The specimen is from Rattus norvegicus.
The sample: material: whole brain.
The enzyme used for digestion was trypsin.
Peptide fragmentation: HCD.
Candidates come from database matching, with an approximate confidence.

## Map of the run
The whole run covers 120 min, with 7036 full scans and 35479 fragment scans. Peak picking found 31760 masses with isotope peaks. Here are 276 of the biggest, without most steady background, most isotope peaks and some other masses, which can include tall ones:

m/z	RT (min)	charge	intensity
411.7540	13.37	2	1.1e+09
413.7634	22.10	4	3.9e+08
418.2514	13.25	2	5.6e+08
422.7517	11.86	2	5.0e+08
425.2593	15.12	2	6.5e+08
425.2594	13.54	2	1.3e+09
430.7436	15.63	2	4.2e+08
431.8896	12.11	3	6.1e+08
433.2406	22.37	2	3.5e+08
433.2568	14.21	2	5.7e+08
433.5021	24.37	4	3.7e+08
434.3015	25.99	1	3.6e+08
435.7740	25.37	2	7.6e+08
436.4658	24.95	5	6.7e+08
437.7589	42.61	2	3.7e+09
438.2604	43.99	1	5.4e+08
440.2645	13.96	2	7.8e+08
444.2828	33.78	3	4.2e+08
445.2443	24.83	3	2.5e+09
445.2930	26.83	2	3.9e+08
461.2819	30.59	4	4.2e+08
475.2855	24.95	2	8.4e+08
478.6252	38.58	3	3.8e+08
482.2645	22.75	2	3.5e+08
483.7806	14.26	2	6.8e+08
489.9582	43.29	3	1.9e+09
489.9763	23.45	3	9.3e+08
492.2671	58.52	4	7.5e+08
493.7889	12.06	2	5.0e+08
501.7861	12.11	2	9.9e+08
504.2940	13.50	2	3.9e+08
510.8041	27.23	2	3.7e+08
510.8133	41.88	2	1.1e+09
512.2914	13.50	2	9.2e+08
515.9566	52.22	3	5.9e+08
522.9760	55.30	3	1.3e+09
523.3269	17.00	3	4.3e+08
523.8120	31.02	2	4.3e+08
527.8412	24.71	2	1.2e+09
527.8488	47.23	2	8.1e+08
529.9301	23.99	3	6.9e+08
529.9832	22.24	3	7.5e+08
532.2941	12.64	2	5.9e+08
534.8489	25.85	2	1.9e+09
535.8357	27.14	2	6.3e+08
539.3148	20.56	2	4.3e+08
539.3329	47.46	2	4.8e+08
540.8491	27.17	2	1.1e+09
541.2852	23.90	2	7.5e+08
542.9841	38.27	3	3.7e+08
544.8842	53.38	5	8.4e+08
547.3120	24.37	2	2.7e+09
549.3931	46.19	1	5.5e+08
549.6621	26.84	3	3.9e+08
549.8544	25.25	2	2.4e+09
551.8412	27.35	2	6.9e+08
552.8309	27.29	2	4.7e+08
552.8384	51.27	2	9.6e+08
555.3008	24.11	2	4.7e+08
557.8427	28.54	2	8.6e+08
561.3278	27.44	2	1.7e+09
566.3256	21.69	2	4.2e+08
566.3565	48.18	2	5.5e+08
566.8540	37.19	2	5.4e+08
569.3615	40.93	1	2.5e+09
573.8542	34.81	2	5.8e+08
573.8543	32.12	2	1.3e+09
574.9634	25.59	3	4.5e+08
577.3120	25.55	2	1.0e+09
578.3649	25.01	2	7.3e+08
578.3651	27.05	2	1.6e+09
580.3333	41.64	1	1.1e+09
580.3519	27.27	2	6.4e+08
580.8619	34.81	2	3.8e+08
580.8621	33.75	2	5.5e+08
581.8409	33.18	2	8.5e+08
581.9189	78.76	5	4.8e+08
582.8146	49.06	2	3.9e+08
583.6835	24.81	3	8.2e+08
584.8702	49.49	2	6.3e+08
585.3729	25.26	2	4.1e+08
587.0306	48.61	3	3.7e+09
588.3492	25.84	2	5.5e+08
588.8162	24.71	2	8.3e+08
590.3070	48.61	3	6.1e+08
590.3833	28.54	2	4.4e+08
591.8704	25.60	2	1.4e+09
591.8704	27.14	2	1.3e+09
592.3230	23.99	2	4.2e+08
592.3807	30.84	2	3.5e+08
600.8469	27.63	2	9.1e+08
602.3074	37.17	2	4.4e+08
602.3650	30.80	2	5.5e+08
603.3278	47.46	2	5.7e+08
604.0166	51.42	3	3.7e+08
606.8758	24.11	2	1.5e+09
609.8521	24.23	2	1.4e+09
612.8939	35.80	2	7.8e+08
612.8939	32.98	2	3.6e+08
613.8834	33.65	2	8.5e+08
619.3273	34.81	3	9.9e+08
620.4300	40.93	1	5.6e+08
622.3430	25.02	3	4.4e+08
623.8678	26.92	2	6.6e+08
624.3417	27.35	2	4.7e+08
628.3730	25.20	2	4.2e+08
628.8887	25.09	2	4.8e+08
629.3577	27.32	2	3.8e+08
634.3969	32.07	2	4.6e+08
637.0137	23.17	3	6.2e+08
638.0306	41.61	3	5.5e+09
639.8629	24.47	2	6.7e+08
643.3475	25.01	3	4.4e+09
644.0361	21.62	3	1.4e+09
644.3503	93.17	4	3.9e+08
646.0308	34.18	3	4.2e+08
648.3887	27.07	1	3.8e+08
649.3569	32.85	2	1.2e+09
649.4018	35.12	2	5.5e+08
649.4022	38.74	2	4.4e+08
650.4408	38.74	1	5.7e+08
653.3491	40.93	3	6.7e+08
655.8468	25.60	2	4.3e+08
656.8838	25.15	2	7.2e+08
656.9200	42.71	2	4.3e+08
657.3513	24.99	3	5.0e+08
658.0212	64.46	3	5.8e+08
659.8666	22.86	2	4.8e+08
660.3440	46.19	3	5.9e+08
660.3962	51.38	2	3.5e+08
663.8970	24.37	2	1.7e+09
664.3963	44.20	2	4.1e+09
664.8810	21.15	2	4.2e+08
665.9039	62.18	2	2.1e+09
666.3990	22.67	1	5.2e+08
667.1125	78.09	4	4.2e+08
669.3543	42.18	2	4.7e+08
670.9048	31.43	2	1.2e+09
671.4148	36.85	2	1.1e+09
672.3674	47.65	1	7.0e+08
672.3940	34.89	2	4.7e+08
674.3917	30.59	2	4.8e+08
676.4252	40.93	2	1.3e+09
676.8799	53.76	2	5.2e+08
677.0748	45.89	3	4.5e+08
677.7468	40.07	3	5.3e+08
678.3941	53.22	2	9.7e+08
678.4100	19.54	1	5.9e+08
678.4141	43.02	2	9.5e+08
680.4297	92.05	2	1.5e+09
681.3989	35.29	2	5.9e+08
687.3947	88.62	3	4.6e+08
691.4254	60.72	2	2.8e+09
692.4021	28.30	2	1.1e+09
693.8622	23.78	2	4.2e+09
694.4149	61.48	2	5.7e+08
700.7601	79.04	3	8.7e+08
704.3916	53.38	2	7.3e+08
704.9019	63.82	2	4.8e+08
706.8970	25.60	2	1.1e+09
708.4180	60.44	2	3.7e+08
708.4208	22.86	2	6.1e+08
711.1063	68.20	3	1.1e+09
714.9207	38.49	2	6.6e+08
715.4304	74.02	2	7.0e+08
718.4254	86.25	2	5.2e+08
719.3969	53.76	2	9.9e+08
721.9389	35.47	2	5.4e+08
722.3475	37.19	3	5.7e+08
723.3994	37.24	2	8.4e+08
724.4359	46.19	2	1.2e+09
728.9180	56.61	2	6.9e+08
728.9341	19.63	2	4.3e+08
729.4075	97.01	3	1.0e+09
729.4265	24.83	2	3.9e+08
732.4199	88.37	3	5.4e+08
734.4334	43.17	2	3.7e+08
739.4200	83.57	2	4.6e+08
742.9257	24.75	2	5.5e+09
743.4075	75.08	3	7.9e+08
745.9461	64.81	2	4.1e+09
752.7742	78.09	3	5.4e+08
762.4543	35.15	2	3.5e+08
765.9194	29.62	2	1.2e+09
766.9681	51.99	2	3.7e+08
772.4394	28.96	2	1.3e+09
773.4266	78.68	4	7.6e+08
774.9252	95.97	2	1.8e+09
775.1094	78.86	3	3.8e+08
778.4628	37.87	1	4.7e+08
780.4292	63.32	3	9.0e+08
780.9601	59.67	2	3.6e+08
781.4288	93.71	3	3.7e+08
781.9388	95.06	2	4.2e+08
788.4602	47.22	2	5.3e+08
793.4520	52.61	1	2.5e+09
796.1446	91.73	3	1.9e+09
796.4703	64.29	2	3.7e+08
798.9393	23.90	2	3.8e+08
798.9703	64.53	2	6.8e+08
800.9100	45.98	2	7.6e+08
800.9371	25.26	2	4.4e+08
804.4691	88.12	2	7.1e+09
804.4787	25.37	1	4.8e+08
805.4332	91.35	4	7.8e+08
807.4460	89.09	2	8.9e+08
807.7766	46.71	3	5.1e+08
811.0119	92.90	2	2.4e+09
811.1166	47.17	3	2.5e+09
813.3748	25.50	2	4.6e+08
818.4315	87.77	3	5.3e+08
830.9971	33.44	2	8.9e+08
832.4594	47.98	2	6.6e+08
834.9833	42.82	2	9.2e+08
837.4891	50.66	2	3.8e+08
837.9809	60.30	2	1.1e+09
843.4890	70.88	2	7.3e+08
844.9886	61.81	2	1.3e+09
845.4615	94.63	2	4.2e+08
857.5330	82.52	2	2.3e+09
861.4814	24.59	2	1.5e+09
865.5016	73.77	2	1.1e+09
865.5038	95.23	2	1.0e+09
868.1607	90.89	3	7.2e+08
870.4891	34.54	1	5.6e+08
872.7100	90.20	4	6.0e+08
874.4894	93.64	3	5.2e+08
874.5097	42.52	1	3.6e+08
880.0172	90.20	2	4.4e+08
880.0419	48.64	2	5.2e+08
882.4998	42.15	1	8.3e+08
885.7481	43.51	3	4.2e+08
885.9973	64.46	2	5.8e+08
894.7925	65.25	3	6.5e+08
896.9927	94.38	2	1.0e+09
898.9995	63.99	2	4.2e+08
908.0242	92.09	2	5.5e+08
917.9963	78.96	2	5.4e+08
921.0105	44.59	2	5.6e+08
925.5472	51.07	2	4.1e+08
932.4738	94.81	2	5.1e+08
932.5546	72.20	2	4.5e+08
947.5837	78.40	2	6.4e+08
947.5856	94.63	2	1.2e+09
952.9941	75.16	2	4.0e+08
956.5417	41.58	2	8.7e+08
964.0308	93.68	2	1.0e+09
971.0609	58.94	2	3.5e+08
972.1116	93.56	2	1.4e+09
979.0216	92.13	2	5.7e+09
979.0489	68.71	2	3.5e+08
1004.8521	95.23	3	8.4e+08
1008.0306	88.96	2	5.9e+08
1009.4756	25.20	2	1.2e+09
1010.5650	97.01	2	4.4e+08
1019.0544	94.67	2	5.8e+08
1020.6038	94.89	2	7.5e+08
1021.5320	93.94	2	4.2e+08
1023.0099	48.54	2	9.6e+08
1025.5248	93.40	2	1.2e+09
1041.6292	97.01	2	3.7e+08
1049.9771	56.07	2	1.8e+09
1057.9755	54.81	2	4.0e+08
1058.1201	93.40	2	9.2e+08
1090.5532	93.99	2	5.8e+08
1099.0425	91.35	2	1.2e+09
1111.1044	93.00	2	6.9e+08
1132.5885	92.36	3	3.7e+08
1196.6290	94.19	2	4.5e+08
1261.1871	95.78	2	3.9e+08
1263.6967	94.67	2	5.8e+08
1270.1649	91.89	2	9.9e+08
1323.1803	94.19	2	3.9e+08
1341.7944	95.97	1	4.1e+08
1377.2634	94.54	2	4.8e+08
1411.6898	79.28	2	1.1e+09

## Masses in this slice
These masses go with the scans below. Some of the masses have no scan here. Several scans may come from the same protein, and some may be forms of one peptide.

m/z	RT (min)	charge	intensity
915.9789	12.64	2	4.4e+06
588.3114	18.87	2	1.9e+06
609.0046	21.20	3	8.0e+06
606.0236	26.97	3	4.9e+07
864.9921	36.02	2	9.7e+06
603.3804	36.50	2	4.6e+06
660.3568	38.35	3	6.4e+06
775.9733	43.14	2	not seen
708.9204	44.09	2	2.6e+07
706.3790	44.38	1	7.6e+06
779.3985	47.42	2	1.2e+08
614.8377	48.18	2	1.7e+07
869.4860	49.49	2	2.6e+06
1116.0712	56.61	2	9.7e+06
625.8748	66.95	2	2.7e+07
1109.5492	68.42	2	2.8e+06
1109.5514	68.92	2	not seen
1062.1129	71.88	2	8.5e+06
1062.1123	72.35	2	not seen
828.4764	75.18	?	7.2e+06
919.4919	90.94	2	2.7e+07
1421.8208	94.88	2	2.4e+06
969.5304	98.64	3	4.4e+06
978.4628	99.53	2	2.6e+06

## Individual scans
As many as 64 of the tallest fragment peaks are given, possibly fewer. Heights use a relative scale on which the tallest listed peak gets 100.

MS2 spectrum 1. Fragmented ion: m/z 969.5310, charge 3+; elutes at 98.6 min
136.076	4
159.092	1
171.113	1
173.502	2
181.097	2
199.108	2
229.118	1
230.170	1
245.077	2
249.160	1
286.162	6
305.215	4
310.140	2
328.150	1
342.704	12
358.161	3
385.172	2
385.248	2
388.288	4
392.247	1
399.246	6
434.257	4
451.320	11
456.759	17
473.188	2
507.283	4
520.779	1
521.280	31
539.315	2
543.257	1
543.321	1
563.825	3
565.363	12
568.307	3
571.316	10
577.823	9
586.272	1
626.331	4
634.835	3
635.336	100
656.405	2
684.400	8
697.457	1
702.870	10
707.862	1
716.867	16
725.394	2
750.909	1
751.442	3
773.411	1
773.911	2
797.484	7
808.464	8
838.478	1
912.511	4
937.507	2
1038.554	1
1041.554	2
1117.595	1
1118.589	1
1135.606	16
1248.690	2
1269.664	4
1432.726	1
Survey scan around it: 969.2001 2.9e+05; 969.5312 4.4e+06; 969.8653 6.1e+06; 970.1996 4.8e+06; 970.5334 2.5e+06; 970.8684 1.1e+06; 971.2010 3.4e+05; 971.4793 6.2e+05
Top hit: (tmtpro)-EHLIDELDYILLPTEGWNK(tmtpro) (99%)
Fragment assignments: y1 at 451.320; y2 at 565.363; y3 at 751.442; y4 at 808.464; y5 at 937.507; y6 at 1038.554; y7 at 1135.606; y7++ at 568.307; y8 at 1248.690; b1 at 434.257; b2 at 571.316; b2++ at 286.162; b3 at 684.400; b3++ at 342.704; b4 at 797.484; b4++ at 399.246; b5 at 912.511; b5++ at 456.759; b6 at 1041.554; b6++ at 521.280; b7++ at 577.823; b8 at 1269.664; b8++ at 635.336; b9 at 1432.726; b9++ at 716.867; b10++ at 773.411; y7-H2O at 1117.595; y7-NH3 at 1118.589; b8-H2O++ at 626.331; b9-H2O++ at 707.862; a2 at 543.321; a3 at 656.405; PT-CO internal at 171.113; PT-H2O internal at 181.097; PT internal at 199.108; ID internal at 229.118; DE internal at 245.077; PTE-H2O internal at 310.140; PTE internal at 328.150; IDE internal at 358.161; PTEG internal at 385.172; DELD internal at 473.188; imm(Y) at 136.076; imm(W) at 159.092; intact tag at 305.215; b10++ M+1 at 773.911

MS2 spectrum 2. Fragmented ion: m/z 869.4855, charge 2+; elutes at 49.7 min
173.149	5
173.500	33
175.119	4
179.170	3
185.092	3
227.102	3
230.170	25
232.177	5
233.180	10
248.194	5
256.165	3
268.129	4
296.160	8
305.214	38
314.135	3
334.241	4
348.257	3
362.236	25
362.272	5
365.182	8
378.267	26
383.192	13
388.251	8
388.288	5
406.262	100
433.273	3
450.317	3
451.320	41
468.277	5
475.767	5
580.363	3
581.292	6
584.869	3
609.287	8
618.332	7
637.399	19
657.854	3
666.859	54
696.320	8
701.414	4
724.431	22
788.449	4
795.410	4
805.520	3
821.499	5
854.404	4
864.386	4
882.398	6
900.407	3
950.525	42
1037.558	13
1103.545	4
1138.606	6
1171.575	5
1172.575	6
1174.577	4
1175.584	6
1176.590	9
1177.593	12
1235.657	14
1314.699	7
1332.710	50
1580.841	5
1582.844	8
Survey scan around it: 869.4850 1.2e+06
Top hit: (tmtpro)-TPPTSPESWK(tmtpro) (99%)
Fragment assignments: y1 at 451.320; y2 at 637.399; y3 at 724.431; y5 at 950.525; y5++ at 475.767; y6 at 1037.558; y7 at 1138.606; y8 at 1235.657; y8++ at 618.332; y9 at 1332.710; y9++ at 666.859; b1 at 406.262; b4 at 701.414; b5 at 788.449; y9-H2O at 1314.699; y9-H2O++ at 657.854; a1 at 378.267; SP internal at 185.092; PE internal at 227.102; PPT internal at 296.160; SPE internal at 314.135; PPTS internal at 383.192; PPTSPE internal at 609.287; intact tag at 305.214

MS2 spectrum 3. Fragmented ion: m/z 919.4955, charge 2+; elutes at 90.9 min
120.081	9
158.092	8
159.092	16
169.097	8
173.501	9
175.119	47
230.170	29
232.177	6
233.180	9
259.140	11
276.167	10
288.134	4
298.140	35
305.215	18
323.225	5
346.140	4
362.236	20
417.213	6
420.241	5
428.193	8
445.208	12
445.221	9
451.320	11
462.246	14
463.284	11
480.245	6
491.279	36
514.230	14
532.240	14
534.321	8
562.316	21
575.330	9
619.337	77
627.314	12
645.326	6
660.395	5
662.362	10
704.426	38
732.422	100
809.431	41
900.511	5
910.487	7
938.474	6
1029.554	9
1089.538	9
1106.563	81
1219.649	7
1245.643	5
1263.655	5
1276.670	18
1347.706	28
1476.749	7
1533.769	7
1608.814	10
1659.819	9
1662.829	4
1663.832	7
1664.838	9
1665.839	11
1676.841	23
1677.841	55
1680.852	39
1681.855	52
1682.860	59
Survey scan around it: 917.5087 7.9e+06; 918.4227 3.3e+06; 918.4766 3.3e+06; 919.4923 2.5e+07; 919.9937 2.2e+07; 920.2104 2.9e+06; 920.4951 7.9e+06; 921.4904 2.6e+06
Top hit: (tmtpro)-GEAGIPAEFSIWTR (99%)
Fragment assignments: y1 at 175.119; y2 at 276.167; y3 at 462.246; y4 at 575.330; y5 at 662.362; y6 at 809.431; y7 at 938.474; y9 at 1106.563; y10 at 1219.649; y11 at 1276.670; y12 at 1347.706; y13 at 1476.749; b1 at 362.236; b2 at 491.279; b3 at 562.316; b4 at 619.337; b5 at 732.422; b7 at 900.511; b8 at 1029.554; b10 at 1263.655; y1-NH3 at 158.092; y2-NH3 at 259.140; y3-NH3 at 445.221; y9-NH3 at 1089.538; b10-H2O at 1245.643; a2 at 463.284; a3 at 534.321; a5 at 704.426; prec-H2O++ at 910.487; PA internal at 169.097; WT internal at 288.134; PAE internal at 298.140; PAEF internal at 445.208; PAEFS internal at 532.240; PAEFSI internal at 645.326; imm(F) at 120.081; imm(W) at 159.092; intact tag at 305.215

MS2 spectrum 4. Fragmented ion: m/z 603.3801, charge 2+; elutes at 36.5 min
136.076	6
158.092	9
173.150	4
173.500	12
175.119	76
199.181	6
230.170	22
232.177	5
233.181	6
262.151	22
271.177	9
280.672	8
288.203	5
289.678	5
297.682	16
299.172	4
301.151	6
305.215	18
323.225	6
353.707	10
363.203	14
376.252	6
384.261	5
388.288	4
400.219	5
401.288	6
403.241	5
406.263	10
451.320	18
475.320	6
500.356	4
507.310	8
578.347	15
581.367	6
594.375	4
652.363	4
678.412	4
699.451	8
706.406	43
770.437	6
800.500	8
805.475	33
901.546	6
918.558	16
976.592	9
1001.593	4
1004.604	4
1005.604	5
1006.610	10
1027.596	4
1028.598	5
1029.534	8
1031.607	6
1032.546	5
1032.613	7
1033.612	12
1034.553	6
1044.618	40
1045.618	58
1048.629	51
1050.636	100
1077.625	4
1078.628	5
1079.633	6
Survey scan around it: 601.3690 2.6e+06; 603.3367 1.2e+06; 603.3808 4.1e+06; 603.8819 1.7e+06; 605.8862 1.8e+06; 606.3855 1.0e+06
Top hit: (tmtpro)-TTAQVLIR (99%)
Fragment assignments: y1 at 175.119; y2 at 288.203; y3 at 401.288; y4 at 500.356; y6 at 699.451; y7 at 800.500; b1 at 406.263; b2 at 507.310; b3 at 578.347; b4 at 706.406; b5 at 805.475; b6 at 918.558; y1-NH3 at 158.092; y2-NH3 at 271.177; y3-NH3 at 384.261; a4 at 678.412; prec-H2O++ at 594.375; AQV internal at 299.172; TAQ internal at 301.151; TAQV internal at 400.219; intact tag at 305.215

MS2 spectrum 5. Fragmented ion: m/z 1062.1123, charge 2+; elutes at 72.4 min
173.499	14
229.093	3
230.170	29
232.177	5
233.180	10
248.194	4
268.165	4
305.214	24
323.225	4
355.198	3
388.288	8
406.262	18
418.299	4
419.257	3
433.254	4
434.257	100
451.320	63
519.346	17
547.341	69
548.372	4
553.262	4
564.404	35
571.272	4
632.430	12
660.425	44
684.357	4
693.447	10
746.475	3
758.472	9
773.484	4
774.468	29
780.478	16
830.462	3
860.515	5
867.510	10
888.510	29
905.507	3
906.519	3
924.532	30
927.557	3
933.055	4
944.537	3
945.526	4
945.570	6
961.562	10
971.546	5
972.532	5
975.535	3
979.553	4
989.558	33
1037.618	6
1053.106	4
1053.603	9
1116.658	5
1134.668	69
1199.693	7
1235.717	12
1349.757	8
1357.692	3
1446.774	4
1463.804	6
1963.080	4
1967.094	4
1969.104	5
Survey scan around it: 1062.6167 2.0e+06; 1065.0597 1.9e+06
Top hit: (tmtpro)-EIINNTPLGSSELK(tmtpro) (99%)
Fragment assignments: y1 at 451.320; y2 at 564.404; y3 at 693.447; y4 at 780.478; y5 at 867.510; y6 at 924.532; y7 at 1037.618; y8 at 1134.668; y9 at 1235.717; y10 at 1349.757; y11 at 1463.804; b1 at 434.257; b2 at 547.341; b3 at 660.425; b4 at 774.468; b5 at 888.510; b6 at 989.558; b8 at 1199.693; y6-H2O at 906.519; y8-H2O at 1116.658; y11-NH3 at 1446.774; b6-H2O at 971.546; b6-NH3 at 972.532; a1 at 406.262; a2 at 519.346; a3 at 632.430; a4 at 746.475; a5 at 860.515; a6 at 961.562; prec-H2O++ at 1053.106; prec-NH3++ at 1053.603; NN internal at 229.093; PLG internal at 268.165; PLGS internal at 355.198; PLGSSE internal at 571.272; intact tag at 305.214

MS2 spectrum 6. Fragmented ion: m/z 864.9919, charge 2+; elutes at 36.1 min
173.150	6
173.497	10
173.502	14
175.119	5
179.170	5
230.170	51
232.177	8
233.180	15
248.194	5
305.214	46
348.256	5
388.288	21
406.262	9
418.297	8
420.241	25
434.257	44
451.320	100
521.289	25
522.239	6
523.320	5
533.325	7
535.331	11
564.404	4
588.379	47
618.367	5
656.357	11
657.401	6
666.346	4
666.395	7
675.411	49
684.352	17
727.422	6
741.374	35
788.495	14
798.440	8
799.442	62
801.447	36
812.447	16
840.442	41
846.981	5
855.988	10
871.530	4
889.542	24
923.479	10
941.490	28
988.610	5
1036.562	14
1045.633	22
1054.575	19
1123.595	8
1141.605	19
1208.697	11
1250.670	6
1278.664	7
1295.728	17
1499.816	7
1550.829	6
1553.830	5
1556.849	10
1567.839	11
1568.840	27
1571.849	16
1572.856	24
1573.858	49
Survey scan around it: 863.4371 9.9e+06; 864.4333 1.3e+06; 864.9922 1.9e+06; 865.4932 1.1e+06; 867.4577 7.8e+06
Top hit: (tmtpro)-ESYGVTLSHK(tmtpro) (99%)
Fragment assignments: y1 at 451.320; y2 at 588.379; y3 at 675.411; y4 at 788.495; y5 at 889.542; y6 at 988.610; y7 at 1045.633; y7++ at 523.320; y8 at 1208.697; y9 at 1295.728; b1 at 434.257; b2 at 521.289; b3 at 684.352; b4 at 741.374; b5 at 840.442; b6 at 941.490; b7 at 1054.575; b8 at 1141.605; b9 at 1278.664; y3-H2O at 657.401; y5-H2O at 871.530; b3-H2O at 666.346; b6-H2O at 923.479; b7-H2O at 1036.562; b8-H2O at 1123.595; a1 at 406.262; a3 at 656.357; a5 at 812.447; a9 at 1250.670; prec-H2O++ at 855.988; intact tag at 305.214

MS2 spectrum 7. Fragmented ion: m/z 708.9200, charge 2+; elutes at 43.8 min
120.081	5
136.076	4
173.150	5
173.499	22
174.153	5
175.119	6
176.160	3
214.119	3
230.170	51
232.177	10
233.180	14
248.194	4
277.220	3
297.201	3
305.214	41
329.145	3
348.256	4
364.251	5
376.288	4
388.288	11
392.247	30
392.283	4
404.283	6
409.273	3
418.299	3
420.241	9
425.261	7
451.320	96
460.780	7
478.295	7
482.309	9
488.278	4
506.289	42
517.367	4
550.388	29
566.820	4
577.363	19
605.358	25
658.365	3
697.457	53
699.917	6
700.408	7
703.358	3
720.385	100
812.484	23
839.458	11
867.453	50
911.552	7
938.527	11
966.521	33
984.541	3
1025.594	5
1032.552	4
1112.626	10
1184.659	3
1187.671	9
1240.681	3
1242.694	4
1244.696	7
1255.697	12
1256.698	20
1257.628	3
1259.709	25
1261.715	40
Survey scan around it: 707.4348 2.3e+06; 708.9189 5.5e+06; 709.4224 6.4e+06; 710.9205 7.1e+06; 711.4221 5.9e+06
Top hit: (tmtpro)-SNVDFVK(tmtpro) (99%)
Fragment assignments: y1 at 451.320; y2 at 550.388; y3 at 697.457; y4 at 812.484; y5 at 911.552; y6 at 1025.594; b1 at 392.247; b2 at 506.289; b3 at 605.358; b4 at 720.385; b5 at 867.453; b6 at 966.521; b2-H2O at 488.278; b4-NH3 at 703.358; a1 at 364.251; a2 at 478.295; a3 at 577.363; a5 at 839.458; a6 at 938.527; prec-H2O++ at 699.917; prec-NH3++ at 700.408; NV internal at 214.119; NVD internal at 329.145; imm(F) at 120.081; intact tag at 305.214

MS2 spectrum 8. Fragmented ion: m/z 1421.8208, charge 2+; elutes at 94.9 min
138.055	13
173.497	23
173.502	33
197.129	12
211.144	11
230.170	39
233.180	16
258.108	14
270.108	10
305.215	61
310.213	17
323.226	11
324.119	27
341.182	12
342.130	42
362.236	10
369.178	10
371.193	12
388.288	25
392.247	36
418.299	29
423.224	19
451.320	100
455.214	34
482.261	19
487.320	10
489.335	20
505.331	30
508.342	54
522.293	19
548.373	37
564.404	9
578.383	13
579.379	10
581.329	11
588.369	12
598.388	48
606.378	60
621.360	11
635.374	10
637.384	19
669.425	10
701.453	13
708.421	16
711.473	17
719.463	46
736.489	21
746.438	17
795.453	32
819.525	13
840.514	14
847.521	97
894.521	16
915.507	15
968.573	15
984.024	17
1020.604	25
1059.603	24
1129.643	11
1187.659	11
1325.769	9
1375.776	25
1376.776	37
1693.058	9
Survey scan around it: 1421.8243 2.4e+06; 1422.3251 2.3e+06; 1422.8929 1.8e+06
Top hit: (tmtpro)-SLTLQPDPIVVPGDVIVSAEGK(tmtpro) (99%)
Fragment assignments: y1 at 451.320; y2 at 508.342; y3 at 637.384; y4 at 708.421; y5 at 795.453; y6 at 894.521; y11 at 1375.776; b1 at 392.247; b2 at 505.331; b3 at 606.378; b4 at 719.463; b5 at 847.521; b7 at 1059.603; b2-H2O at 487.320; b3-H2O at 588.369; b4-H2O at 701.453; a3 at 578.383; a5 at 819.525; AEG internal at 258.108; PGD internal at 270.108; PIV internal at 310.213; VPGD internal at 369.178; PDPI internal at 423.224; PGDVI internal at 482.261; PDPIV internal at 522.293; PGDVIV internal at 581.329; PDPIVV internal at 621.360; intact tag at 305.215; y11 M+1 at 1376.776

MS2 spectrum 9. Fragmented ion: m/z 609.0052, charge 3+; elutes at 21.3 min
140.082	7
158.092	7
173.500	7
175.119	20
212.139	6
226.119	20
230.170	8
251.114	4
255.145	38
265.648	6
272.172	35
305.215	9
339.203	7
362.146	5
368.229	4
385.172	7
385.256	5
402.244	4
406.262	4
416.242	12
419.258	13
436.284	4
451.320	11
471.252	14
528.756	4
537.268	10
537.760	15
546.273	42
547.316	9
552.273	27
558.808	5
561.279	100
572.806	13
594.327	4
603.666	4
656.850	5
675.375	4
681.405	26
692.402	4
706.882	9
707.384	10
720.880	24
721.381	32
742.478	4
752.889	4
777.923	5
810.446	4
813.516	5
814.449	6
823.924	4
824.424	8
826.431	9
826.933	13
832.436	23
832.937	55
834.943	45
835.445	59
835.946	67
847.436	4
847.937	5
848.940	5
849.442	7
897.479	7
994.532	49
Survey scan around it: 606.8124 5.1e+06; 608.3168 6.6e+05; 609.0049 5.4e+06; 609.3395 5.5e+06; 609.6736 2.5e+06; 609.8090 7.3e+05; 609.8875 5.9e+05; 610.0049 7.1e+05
Top hit: (tmtpro)-NQQRPSEAPQIPR (99%)
Fragment assignments: y1 at 175.119; y2 at 272.172; y3 at 385.256; y6 at 681.405; y7 at 810.446; y8 at 897.479; y9 at 994.532; b1 at 419.258; b2 at 547.316; b3 at 675.375; b4++ at 416.242; b7++ at 572.806; b9++ at 656.850; b10++ at 720.880; y1-NH3 at 158.092; y2-NH3 at 255.145; y3-NH3 at 368.229; b4-NH3 at 814.449; PQI internal at 339.203; PSEA internal at 385.172; intact tag at 305.215; b10++ M+1 at 721.381

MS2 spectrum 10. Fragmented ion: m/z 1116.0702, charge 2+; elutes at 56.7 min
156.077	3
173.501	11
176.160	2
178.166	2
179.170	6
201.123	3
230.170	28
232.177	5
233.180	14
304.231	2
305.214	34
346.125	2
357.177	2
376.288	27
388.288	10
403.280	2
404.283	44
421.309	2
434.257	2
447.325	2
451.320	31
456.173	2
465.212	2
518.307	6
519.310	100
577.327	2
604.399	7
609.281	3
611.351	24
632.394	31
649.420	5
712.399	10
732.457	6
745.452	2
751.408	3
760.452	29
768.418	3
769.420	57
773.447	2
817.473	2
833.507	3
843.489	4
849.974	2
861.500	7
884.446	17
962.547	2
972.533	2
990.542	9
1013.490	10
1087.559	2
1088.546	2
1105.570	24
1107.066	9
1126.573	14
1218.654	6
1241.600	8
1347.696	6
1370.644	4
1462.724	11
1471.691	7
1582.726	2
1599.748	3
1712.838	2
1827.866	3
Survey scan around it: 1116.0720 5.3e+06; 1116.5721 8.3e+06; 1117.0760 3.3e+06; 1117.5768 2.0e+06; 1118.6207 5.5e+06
Top hit: (tmtpro)-VDIQTEDLEDGTC(cam)K(tmtpro) (99%)
Fragment assignments: y1 at 451.320; y2 at 611.351; y3 at 712.399; y4 at 769.420; y5 at 884.446; y6 at 1013.490; y7 at 1126.573; y8 at 1241.600; y9 at 1370.644; y10 at 1471.691; y11 at 1599.748; y12 at 1712.838; y13 at 1827.866; b1 at 404.283; b2 at 519.310; b3 at 632.394; b4 at 760.452; b5 at 861.500; b6 at 990.542; b7 at 1105.570; b8 at 1218.654; b9 at 1347.696; b10 at 1462.724; y4-H2O at 751.408; y11-NH3 at 1582.726; b5-H2O at 843.489; b6-H2O at 972.533; b7-H2O at 1087.559; b7-NH3 at 1088.546; a1 at 376.288; a3 at 604.399; a4 at 732.457; a5 at 833.507; a6 at 962.547; prec-H2O++ at 1107.066; TED internal at 346.125; DIQ internal at 357.177; intact tag at 305.214

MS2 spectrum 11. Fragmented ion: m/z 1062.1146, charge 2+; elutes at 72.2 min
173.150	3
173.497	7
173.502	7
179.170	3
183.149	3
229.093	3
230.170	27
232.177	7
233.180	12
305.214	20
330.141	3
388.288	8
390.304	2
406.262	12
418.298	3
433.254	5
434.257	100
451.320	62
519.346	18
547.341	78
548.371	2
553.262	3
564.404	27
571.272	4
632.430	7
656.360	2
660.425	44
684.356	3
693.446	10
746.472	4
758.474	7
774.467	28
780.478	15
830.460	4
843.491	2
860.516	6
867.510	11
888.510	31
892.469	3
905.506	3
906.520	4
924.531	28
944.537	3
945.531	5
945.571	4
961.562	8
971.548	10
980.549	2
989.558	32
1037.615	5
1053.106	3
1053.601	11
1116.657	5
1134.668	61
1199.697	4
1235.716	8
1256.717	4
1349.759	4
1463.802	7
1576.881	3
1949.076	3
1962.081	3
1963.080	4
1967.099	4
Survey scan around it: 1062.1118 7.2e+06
Same precursor as scan 5 and at about the same time. The peaks in common include that scan's y4, y5, y6, y7, y8, y9, y10 and y11.
Top hit: (tmtpro)-EIINNTPLGSSELK(tmtpro) (99%)
Fragment assignments: y1 at 451.320; y2 at 564.404; y3 at 693.446; y4 at 780.478; y5 at 867.510; y6 at 924.531; y7 at 1037.615; y8 at 1134.668; y9 at 1235.716; y10 at 1349.759; y11 at 1463.802; y12 at 1576.881; b1 at 434.257; b2 at 547.341; b3 at 660.425; b4 at 774.467; b5 at 888.510; b6 at 989.558; b8 at 1199.697; b9 at 1256.717; y6-H2O at 906.520; y8-H2O at 1116.657; b6-H2O at 971.548; a1 at 406.262; a2 at 519.346; a3 at 632.430; a4 at 746.472; a5 at 860.516; a6 at 961.562; prec-H2O++ at 1053.106; prec-NH3++ at 1053.601; NN internal at 229.093; NNT internal at 330.141; PLGSSE internal at 571.272; intact tag at 305.214

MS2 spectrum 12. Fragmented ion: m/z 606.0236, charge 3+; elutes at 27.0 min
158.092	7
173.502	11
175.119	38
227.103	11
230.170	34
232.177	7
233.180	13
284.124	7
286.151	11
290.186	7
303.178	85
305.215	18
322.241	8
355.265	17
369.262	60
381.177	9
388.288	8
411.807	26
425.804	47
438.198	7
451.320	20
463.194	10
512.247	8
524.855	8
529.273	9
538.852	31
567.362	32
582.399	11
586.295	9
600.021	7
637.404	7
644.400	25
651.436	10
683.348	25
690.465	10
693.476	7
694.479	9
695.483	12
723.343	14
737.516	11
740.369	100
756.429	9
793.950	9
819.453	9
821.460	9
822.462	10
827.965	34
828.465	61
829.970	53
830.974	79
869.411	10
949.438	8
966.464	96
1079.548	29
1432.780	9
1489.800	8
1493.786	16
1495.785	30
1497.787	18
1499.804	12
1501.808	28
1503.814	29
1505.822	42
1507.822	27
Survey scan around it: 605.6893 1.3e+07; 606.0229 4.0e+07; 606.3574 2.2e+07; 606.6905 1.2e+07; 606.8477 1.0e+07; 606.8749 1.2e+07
Top hit: (tmtpro)-K(tmtpro)LPEGPGPEQR (99%)
Fragment assignments: y1 at 175.119; y2 at 303.178; y4 at 529.273; y5 at 586.295; y6 at 683.348; y7 at 740.369; y8 at 869.411; y9 at 966.464; y10 at 1079.548; b1 at 737.516; b1++ at 369.262; b2++ at 425.804; b4++ at 538.852; b5++ at 567.362; b7++ at 644.400; y1-NH3 at 158.092; y2-NH3 at 286.151; y4-NH3 at 512.247; y7-NH3 at 723.343; y9-NH3 at 949.438; prec-H2O+++ at 600.021; PE internal at 227.103; PEG internal at 284.124; PEGP internal at 381.177; PEGPG internal at 438.198; intact tag at 305.215

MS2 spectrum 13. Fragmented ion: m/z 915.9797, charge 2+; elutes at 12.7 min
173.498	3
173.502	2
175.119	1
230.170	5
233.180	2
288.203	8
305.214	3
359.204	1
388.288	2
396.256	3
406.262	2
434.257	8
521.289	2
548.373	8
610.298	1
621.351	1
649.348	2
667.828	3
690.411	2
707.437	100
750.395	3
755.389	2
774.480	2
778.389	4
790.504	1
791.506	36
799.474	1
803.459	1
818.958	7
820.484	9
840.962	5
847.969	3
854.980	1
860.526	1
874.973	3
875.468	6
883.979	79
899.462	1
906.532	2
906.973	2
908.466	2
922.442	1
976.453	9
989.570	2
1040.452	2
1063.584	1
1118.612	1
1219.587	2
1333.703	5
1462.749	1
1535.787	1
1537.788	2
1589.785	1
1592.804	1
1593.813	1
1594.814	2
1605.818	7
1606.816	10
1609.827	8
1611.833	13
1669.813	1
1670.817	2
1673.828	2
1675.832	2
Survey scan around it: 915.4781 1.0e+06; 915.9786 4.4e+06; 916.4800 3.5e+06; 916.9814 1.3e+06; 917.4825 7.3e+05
Top hit: (tmtpro)-ESQEM(ox)DSRPK(tmtpro) (99%)
Fragment assignments: y2 at 548.373; y4 at 791.506; y5 at 906.532; b1 at 434.257; b2 at 521.289; b3 at 649.348; b4 at 778.389; b6 at 1040.452; y4-NH3 at 774.480; y6-CH4SO at 989.570; y7-CH4SO at 1118.612; y9-CH4SO at 1333.703; b6-CH4SO at 976.453; b8-CH4SO at 1219.587; a1 at 406.262; a3 at 621.351; a4 at 750.395; prec-CH4SO++ at 883.979; prec-H2O++ at 906.973; intact tag at 305.214

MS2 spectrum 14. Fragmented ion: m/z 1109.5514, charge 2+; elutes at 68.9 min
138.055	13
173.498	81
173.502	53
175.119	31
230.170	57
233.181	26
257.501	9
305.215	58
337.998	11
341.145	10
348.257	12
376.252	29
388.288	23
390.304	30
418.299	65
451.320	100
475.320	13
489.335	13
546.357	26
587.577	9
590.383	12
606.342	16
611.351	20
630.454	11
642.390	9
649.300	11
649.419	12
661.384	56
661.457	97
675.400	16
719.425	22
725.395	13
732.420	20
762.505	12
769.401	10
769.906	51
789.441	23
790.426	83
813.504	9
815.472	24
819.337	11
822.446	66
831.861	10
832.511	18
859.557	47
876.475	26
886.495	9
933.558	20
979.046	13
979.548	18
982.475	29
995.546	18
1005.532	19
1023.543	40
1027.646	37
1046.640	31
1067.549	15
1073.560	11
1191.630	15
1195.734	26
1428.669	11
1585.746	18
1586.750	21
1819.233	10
Top hit: (tmtpro)-LGAEDPWYC(cam)PNC(cam)K(tmtpro) (99%)
Fragment assignments: y1 at 451.320; y2 at 611.351; y3 at 725.395; y4 at 822.446; y5 at 982.475; y8 at 1428.669; b1 at 418.299; b2 at 475.320; b3 at 546.357; b4 at 675.400; b5 at 790.426; b7 at 1073.560; a1 at 390.304; intact tag at 305.215

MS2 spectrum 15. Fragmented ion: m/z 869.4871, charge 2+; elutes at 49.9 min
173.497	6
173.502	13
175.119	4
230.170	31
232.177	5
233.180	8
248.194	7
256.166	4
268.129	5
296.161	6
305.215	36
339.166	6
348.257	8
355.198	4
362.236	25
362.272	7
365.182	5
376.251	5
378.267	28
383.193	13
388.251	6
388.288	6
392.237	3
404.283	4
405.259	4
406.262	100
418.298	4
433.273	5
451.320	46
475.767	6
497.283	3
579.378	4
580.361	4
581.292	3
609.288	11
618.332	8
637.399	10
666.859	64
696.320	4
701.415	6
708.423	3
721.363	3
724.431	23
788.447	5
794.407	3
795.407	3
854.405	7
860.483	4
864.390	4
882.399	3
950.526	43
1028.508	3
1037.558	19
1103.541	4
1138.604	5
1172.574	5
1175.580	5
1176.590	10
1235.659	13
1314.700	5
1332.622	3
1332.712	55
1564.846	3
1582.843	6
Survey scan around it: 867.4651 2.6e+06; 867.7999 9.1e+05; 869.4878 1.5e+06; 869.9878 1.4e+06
The same precursor as scan 2 and at about the same time. Shared peaks include that scan's y5, y5++, y6, y7, y8, y8++, y9 and y9++.
Top hit: (tmtpro)-TPPTSPESWK(tmtpro) (99%)
Fragment assignments: y1 at 451.320; y2 at 637.399; y3 at 724.431; y5 at 950.526; y5++ at 475.767; y6 at 1037.558; y7 at 1138.604; y8 at 1235.659; y8++ at 618.332; y9 at 1332.712; y9++ at 666.859; b1 at 406.262; b4 at 701.415; b5 at 788.447; y9-H2O at 1314.700; a1 at 378.267; prec-H2O++ at 860.483; PPT internal at 296.161; PPTS internal at 383.193; PPTSPE internal at 609.288; intact tag at 305.215

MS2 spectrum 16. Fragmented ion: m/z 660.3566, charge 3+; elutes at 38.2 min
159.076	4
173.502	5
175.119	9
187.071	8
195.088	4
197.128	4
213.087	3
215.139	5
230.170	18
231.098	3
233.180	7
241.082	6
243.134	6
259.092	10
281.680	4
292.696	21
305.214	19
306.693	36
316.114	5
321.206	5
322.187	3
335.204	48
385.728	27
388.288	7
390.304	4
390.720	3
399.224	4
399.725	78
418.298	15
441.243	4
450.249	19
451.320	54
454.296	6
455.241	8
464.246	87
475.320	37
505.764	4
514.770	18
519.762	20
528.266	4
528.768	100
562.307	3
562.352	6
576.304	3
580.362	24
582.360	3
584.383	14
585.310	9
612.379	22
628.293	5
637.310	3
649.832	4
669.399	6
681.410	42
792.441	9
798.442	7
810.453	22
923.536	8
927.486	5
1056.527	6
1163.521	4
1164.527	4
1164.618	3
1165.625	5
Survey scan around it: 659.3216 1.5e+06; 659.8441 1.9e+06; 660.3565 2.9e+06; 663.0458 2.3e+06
Top hit: (tmtpro)-LGHGEEELETEK(tmtpro) (99%)
Fragment assignments: y1 at 451.320; y2 at 580.362; y3 at 681.410; y4 at 810.453; y5 at 923.536; b1 at 418.298; b2 at 475.320; b3 at 612.379; b3++ at 306.693; b4 at 669.399; b4++ at 335.204; b5 at 798.442; b5++ at 399.725; b6 at 927.486; b6++ at 464.246; b7 at 1056.527; b7++ at 528.768; b8++ at 585.310; b9++ at 649.832; y2-H2O at 562.352; y2-H2O++ at 281.680; y4-H2O at 792.441; b5-H2O++ at 390.720; b6-H2O++ at 455.241; b7-H2O++ at 519.762; b8-H2O++ at 576.304; a1 at 390.304; a3 at 584.383; GE-CO internal at 159.076; GE internal at 187.071; GH internal at 195.088; ET-H2O internal at 213.087; EL-CO internal at 215.139; ET internal at 231.098; EE-H2O internal at 241.082; EL internal at 243.134; EE internal at 259.092; GEE internal at 316.114; intact tag at 305.214

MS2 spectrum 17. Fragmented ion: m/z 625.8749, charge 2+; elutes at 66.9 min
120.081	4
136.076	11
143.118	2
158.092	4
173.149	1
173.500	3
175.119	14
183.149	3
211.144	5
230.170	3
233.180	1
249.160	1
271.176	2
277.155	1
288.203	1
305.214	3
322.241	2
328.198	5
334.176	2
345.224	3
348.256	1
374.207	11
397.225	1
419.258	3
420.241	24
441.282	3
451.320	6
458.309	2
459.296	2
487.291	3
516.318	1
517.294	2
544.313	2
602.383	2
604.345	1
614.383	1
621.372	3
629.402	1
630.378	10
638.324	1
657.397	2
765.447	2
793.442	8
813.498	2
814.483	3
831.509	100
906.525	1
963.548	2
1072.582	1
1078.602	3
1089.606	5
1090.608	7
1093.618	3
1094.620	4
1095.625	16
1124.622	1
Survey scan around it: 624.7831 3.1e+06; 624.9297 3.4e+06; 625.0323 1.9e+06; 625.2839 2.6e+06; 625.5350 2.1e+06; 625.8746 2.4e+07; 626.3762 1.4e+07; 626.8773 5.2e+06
Top hit: (tmtpro)-DPLYIGLR (99%)
Fragment assignments: y1 at 175.119; y2 at 288.203; y3 at 345.224; y4 at 458.309; y5 at 621.372; y7 at 831.509; b1 at 420.241; b2 at 517.294; b3 at 630.378; b4 at 793.442; b5 at 906.525; b6 at 963.548; y1-NH3 at 158.092; y2-NH3 at 271.176; y3-NH3 at 328.198; y4-NH3 at 441.282; y5-NH3 at 604.345; y7-NH3 at 814.483; a3 at 602.383; a4 at 765.447; PL-CO internal at 183.149; PL internal at 211.144; LY-CO internal at 249.160; LY internal at 277.155; YIG internal at 334.176; PLY internal at 374.207; PLYI internal at 487.291; PLYIG internal at 544.313; PLYIGL internal at 657.397; imm(Y) at 136.076; intact tag at 305.214

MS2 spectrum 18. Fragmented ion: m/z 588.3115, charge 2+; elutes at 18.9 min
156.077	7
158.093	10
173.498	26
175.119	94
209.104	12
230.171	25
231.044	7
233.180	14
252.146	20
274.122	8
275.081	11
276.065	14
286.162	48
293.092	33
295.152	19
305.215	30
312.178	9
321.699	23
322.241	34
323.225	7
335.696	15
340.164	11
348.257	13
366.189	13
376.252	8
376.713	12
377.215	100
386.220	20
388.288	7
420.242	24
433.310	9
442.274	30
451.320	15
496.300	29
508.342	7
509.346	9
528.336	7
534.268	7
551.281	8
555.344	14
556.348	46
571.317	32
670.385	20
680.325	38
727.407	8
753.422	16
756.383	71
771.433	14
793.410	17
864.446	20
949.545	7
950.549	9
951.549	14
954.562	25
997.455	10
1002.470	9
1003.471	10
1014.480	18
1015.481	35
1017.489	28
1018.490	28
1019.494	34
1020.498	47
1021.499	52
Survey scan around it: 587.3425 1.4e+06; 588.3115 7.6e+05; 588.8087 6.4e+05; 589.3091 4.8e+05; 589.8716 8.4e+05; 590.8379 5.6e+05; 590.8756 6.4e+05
Top hit: (tmtpro)-DMELAHR (99%)
Fragment assignments: y1 at 175.119; y2 at 312.178; y4 at 496.300; y6 at 756.383; b1 at 420.242; b2 at 551.281; b3 at 680.325; b4 at 793.410; b5 at 864.446; y1-NH3 at 158.093; y2-NH3 at 295.152; y3-NH3 at 366.189; intact tag at 305.215

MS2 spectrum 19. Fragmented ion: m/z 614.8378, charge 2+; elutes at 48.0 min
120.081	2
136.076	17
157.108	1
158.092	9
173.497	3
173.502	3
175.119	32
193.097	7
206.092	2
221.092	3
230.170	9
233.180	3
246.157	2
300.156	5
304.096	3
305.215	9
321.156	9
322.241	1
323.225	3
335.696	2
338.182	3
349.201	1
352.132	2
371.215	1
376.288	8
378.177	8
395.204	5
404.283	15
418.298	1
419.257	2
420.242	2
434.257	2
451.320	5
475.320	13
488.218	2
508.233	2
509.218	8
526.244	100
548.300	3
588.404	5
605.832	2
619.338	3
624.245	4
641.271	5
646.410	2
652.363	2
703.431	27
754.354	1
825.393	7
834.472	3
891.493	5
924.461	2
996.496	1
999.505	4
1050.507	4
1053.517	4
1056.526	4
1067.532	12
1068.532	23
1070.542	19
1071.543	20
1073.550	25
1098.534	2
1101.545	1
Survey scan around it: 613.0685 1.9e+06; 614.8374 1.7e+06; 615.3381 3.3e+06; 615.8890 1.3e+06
Top hit: (tmtpro)-VAIDMGYR (99%)
Fragment assignments: y1 at 175.119; y2 at 338.182; y3 at 395.204; y4 at 526.244; y5 at 641.271; y6 at 754.354; y7 at 825.393; b1 at 404.283; b2 at 475.320; b3 at 588.404; b4 at 703.431; b5 at 834.472; b6 at 891.493; y1-H2O at 157.108; y1-NH3 at 158.092; y2-NH3 at 321.156; y3-NH3 at 378.177; y4-H2O at 508.233; y4-NH3 at 509.218; y5-NH3 at 624.245; a1 at 376.288; prec-H2O++ at 605.832; GY-CO internal at 193.097; GY internal at 221.092; AID internal at 300.156; DMG internal at 304.096; MGY internal at 352.132; imm(Y) at 136.076; intact tag at 305.215

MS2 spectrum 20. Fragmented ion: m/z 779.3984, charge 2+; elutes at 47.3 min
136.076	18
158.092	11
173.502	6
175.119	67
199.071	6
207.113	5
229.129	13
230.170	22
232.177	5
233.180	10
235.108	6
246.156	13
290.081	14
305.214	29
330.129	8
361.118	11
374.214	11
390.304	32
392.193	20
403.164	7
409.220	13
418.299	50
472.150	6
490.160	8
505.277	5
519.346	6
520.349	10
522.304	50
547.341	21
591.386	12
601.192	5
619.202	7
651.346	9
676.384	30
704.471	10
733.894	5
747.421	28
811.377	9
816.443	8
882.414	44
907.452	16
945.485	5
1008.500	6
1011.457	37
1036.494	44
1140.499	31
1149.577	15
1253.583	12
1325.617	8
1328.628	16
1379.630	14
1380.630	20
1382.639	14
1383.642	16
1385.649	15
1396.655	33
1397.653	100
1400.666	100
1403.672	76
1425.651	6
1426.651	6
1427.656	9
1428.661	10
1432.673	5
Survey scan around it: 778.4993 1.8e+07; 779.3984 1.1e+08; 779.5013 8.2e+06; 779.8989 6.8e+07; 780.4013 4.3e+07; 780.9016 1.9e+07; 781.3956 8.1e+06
Top hit: (tmtpro)-IEEAC(cam)EIYAR (99%)
Fragment assignments: y1 at 175.119; y2 at 246.156; y3 at 409.220; y4 at 522.304; y5 at 651.346; y6 at 811.377; y7 at 882.414; y8 at 1011.457; y9 at 1140.499; b1 at 418.299; b2 at 547.341; b3 at 676.384; b4 at 747.421; b5 at 907.452; b6 at 1036.494; b7 at 1149.577; y1-NH3 at 158.092; y2-NH3 at 229.129; y3-NH3 at 392.193; y4-NH3 at 505.277; a1 at 390.304; a2 at 519.346; a6 at 1008.500; YA-CO internal at 207.113; YA internal at 235.108; C(cam)E internal at 290.081; EEA internal at 330.129; EAC(cam) internal at 361.118; C(cam)EI internal at 403.164; EEAC(cam) internal at 490.160; imm(Y) at 136.076; intact tag at 305.214

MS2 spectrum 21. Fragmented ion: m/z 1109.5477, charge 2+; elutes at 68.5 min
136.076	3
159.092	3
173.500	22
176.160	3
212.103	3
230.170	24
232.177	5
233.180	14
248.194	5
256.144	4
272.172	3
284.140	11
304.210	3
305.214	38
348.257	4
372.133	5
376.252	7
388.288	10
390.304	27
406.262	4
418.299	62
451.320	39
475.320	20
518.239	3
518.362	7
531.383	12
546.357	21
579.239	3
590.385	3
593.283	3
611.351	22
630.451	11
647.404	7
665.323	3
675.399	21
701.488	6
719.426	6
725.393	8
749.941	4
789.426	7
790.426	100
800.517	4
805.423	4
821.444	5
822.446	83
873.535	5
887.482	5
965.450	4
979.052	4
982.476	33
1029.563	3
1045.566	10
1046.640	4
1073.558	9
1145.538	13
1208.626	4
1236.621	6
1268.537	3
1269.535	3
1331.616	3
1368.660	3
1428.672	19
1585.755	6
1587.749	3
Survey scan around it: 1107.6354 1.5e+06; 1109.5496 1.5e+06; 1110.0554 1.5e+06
The same precursor as scan 14 and at about the same time. Recurring here: scan 14's b5, b7, y1, y2, y3, y4, y5 and y8.
Top hit: (tmtpro)-LGAEDPWYC(cam)PNC(cam)K(tmtpro) (99%)
Fragment assignments: y1 at 451.320; y2 at 611.351; y3 at 725.393; y4 at 822.446; y5 at 982.476; y6 at 1145.538; y7 at 1331.616; y8 at 1428.672; b1 at 418.299; b2 at 475.320; b3 at 546.357; b4 at 675.399; b5 at 790.426; b6 at 887.482; b7 at 1073.558; b8 at 1236.621; y4-NH3 at 805.423; y5-NH3 at 965.450; a1 at 390.304; a3 at 518.362; a4 at 647.404; a7 at 1045.566; a8 at 1208.626; PN internal at 212.103; PW-CO internal at 256.144; PW internal at 284.140; C(cam)PN internal at 372.133; imm(Y) at 136.076; imm(W) at 159.092; intact tag at 305.214

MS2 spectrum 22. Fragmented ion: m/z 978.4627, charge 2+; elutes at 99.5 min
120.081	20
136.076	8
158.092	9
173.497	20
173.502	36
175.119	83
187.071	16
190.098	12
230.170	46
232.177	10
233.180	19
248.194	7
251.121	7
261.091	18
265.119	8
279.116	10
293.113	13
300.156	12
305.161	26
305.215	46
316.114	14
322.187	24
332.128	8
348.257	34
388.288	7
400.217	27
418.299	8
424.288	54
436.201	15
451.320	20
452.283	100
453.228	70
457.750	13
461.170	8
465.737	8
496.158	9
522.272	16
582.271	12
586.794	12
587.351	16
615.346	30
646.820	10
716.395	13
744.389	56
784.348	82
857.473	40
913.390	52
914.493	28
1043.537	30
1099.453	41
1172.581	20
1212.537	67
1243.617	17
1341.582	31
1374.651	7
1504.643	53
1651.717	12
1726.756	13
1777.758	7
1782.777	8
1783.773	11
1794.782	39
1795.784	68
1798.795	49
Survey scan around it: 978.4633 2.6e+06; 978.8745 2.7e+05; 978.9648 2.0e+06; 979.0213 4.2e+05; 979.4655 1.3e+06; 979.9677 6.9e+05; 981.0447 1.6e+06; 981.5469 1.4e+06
Top hit: (tmtpro)-FYELGEEAMEMFR (99%)
Fragment assignments: y1 at 175.119; y2 at 322.187; y3 at 453.228; y4 at 582.271; y6 at 784.348; y7 at 913.390; y9 at 1099.453; y10 at 1212.537; y11 at 1341.582; y12 at 1504.643; b1 at 452.283; b2 at 615.346; b3 at 744.389; b4 at 857.473; b5 at 914.493; b6 at 1043.537; b7 at 1172.581; b8 at 1243.617; b9 at 1374.651; y1-NH3 at 158.092; y2-NH3 at 305.161; y3-NH3 at 436.201; a1 at 424.288; a2 at 587.351; a3 at 716.395; GE internal at 187.071; MF-CO internal at 251.121; ME internal at 261.091; YE-CO internal at 265.119; MF internal at 279.116; YE internal at 293.113; ELG internal at 300.156; GEE internal at 316.114; EAM internal at 332.128; EEAM internal at 461.170; imm(F) at 120.081; imm(Y) at 136.076; intact tag at 305.215

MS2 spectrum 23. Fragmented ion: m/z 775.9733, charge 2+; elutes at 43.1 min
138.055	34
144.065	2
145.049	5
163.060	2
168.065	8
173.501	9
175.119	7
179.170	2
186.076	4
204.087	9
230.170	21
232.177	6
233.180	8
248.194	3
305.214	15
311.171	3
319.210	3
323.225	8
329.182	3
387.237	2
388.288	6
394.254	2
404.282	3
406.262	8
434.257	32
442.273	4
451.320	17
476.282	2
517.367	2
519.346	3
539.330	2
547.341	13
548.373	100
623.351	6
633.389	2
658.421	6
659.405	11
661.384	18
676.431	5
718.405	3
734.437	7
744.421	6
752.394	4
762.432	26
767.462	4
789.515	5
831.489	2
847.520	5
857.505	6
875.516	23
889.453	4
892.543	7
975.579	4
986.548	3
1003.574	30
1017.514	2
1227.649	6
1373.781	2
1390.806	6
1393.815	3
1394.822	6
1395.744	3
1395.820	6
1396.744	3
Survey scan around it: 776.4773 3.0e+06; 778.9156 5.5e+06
Top hit: (tmtpro)-ELNTLQPK(tmtpro) (99%)
Fragment assignments: y1 at 451.320; y2 at 548.373; y3 at 676.431; y4 at 789.515; b1 at 434.257; b2 at 547.341; b3 at 661.384; b4 at 762.432; b5 at 875.516; b6 at 1003.574; y3-H2O at 658.421; y3-NH3 at 659.405; b4-H2O at 744.421; b5-H2O at 857.505; b6-NH3 at 986.548; a1 at 406.262; a2 at 519.346; a3 at 633.389; a4 at 734.437; a5 at 847.520; a6 at 975.579; prec-NH3++ at 767.462; LNT-H2O internal at 311.171; LNT internal at 329.182; intact tag at 305.214

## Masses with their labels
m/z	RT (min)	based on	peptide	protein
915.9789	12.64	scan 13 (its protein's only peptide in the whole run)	(tmtpro)-ESQEM(ox)DSRPK(tmtpro)	Necap1 (rests on one peptide)
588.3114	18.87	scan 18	(tmtpro)-DMELAHR	Arhgef11
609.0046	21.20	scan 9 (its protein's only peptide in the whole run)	(tmtpro)-NQQRPSEAPQIPR	Rin1 (rests on one peptide)
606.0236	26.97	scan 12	(tmtpro)-K(tmtpro)LPEGPGPEQR	Arhgef11
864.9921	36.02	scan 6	(tmtpro)-ESYGVTLSHK(tmtpro)	Ociad1
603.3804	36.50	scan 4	(tmtpro)-TTAQVLIR	Akr1b1
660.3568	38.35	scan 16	(tmtpro)-LGHGEEELETEK(tmtpro)	Aqr
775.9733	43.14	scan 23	(tmtpro)-ELNTLQPK(tmtpro)	Dync2h1
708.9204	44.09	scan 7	(tmtpro)-SNVDFVK(tmtpro)	Hspa12a
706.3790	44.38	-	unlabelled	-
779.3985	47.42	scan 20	(tmtpro)-IEEAC(cam)EIYAR	Napa
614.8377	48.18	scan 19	(tmtpro)-VAIDMGYR	Akr1b1
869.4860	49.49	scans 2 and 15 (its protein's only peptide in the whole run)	(tmtpro)-TPPTSPESWK(tmtpro)	Champ1 (rests on one peptide)
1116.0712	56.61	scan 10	(tmtpro)-VDIQTEDLEDGTC(cam)K(tmtpro)	Flnb
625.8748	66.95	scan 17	(tmtpro)-DPLYIGLR	Me1
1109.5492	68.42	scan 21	(tmtpro)-LGAEDPWYC(cam)PNC(cam)K(tmtpro)	Usp15
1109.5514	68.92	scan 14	(tmtpro)-LGAEDPWYC(cam)PNC(cam)K(tmtpro)	Usp15
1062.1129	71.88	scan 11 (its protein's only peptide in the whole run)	(tmtpro)-EIINNTPLGSSELK(tmtpro)	Iqcb1 (rests on one peptide)
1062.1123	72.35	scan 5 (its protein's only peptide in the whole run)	(tmtpro)-EIINNTPLGSSELK(tmtpro)	Iqcb1 (rests on one peptide)
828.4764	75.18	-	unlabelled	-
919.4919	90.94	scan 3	(tmtpro)-GEAGIPAEFSIWTR	Flnb
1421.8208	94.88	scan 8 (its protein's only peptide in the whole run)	(tmtpro)-SLTLQPDPIVVPGDVIVSAEGK(tmtpro)	Gm2a (rests on one peptide)
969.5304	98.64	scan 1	(tmtpro)-EHLIDELDYILLPTEGWNK(tmtpro)	Usp15
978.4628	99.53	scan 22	(tmtpro)-FYELGEEAMEMFR	Kcna2

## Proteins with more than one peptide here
- Scans 1, 14 and 21: 2 peptides of Ubiquitin carboxyl-terminal hydrolase 15 (Usp15, Q9R085). These scans cover residues 81-99 and 772-784 of its 952 residues.
- Scans 3 and 10: 2 peptides of Filamin B (Flnb, A0A0G2JXT8). These scans cover residues 2045-2058 and 2206-2219 of its 2602 residues.
- Scans 4 and 19: 2 peptides of Aldo-keto reductase family 1 member B1 (Akr1b1, P07943). These scans cover residues 34-41 and 244-251 of its 316 residues.
- Scans 12 and 18: 2 peptides of Rho guanine nucleotide exchange factor 11 (Arhgef11, Q9ES67). These scans cover residues 1136-1146 and 1446-1452 of its 1527 residues.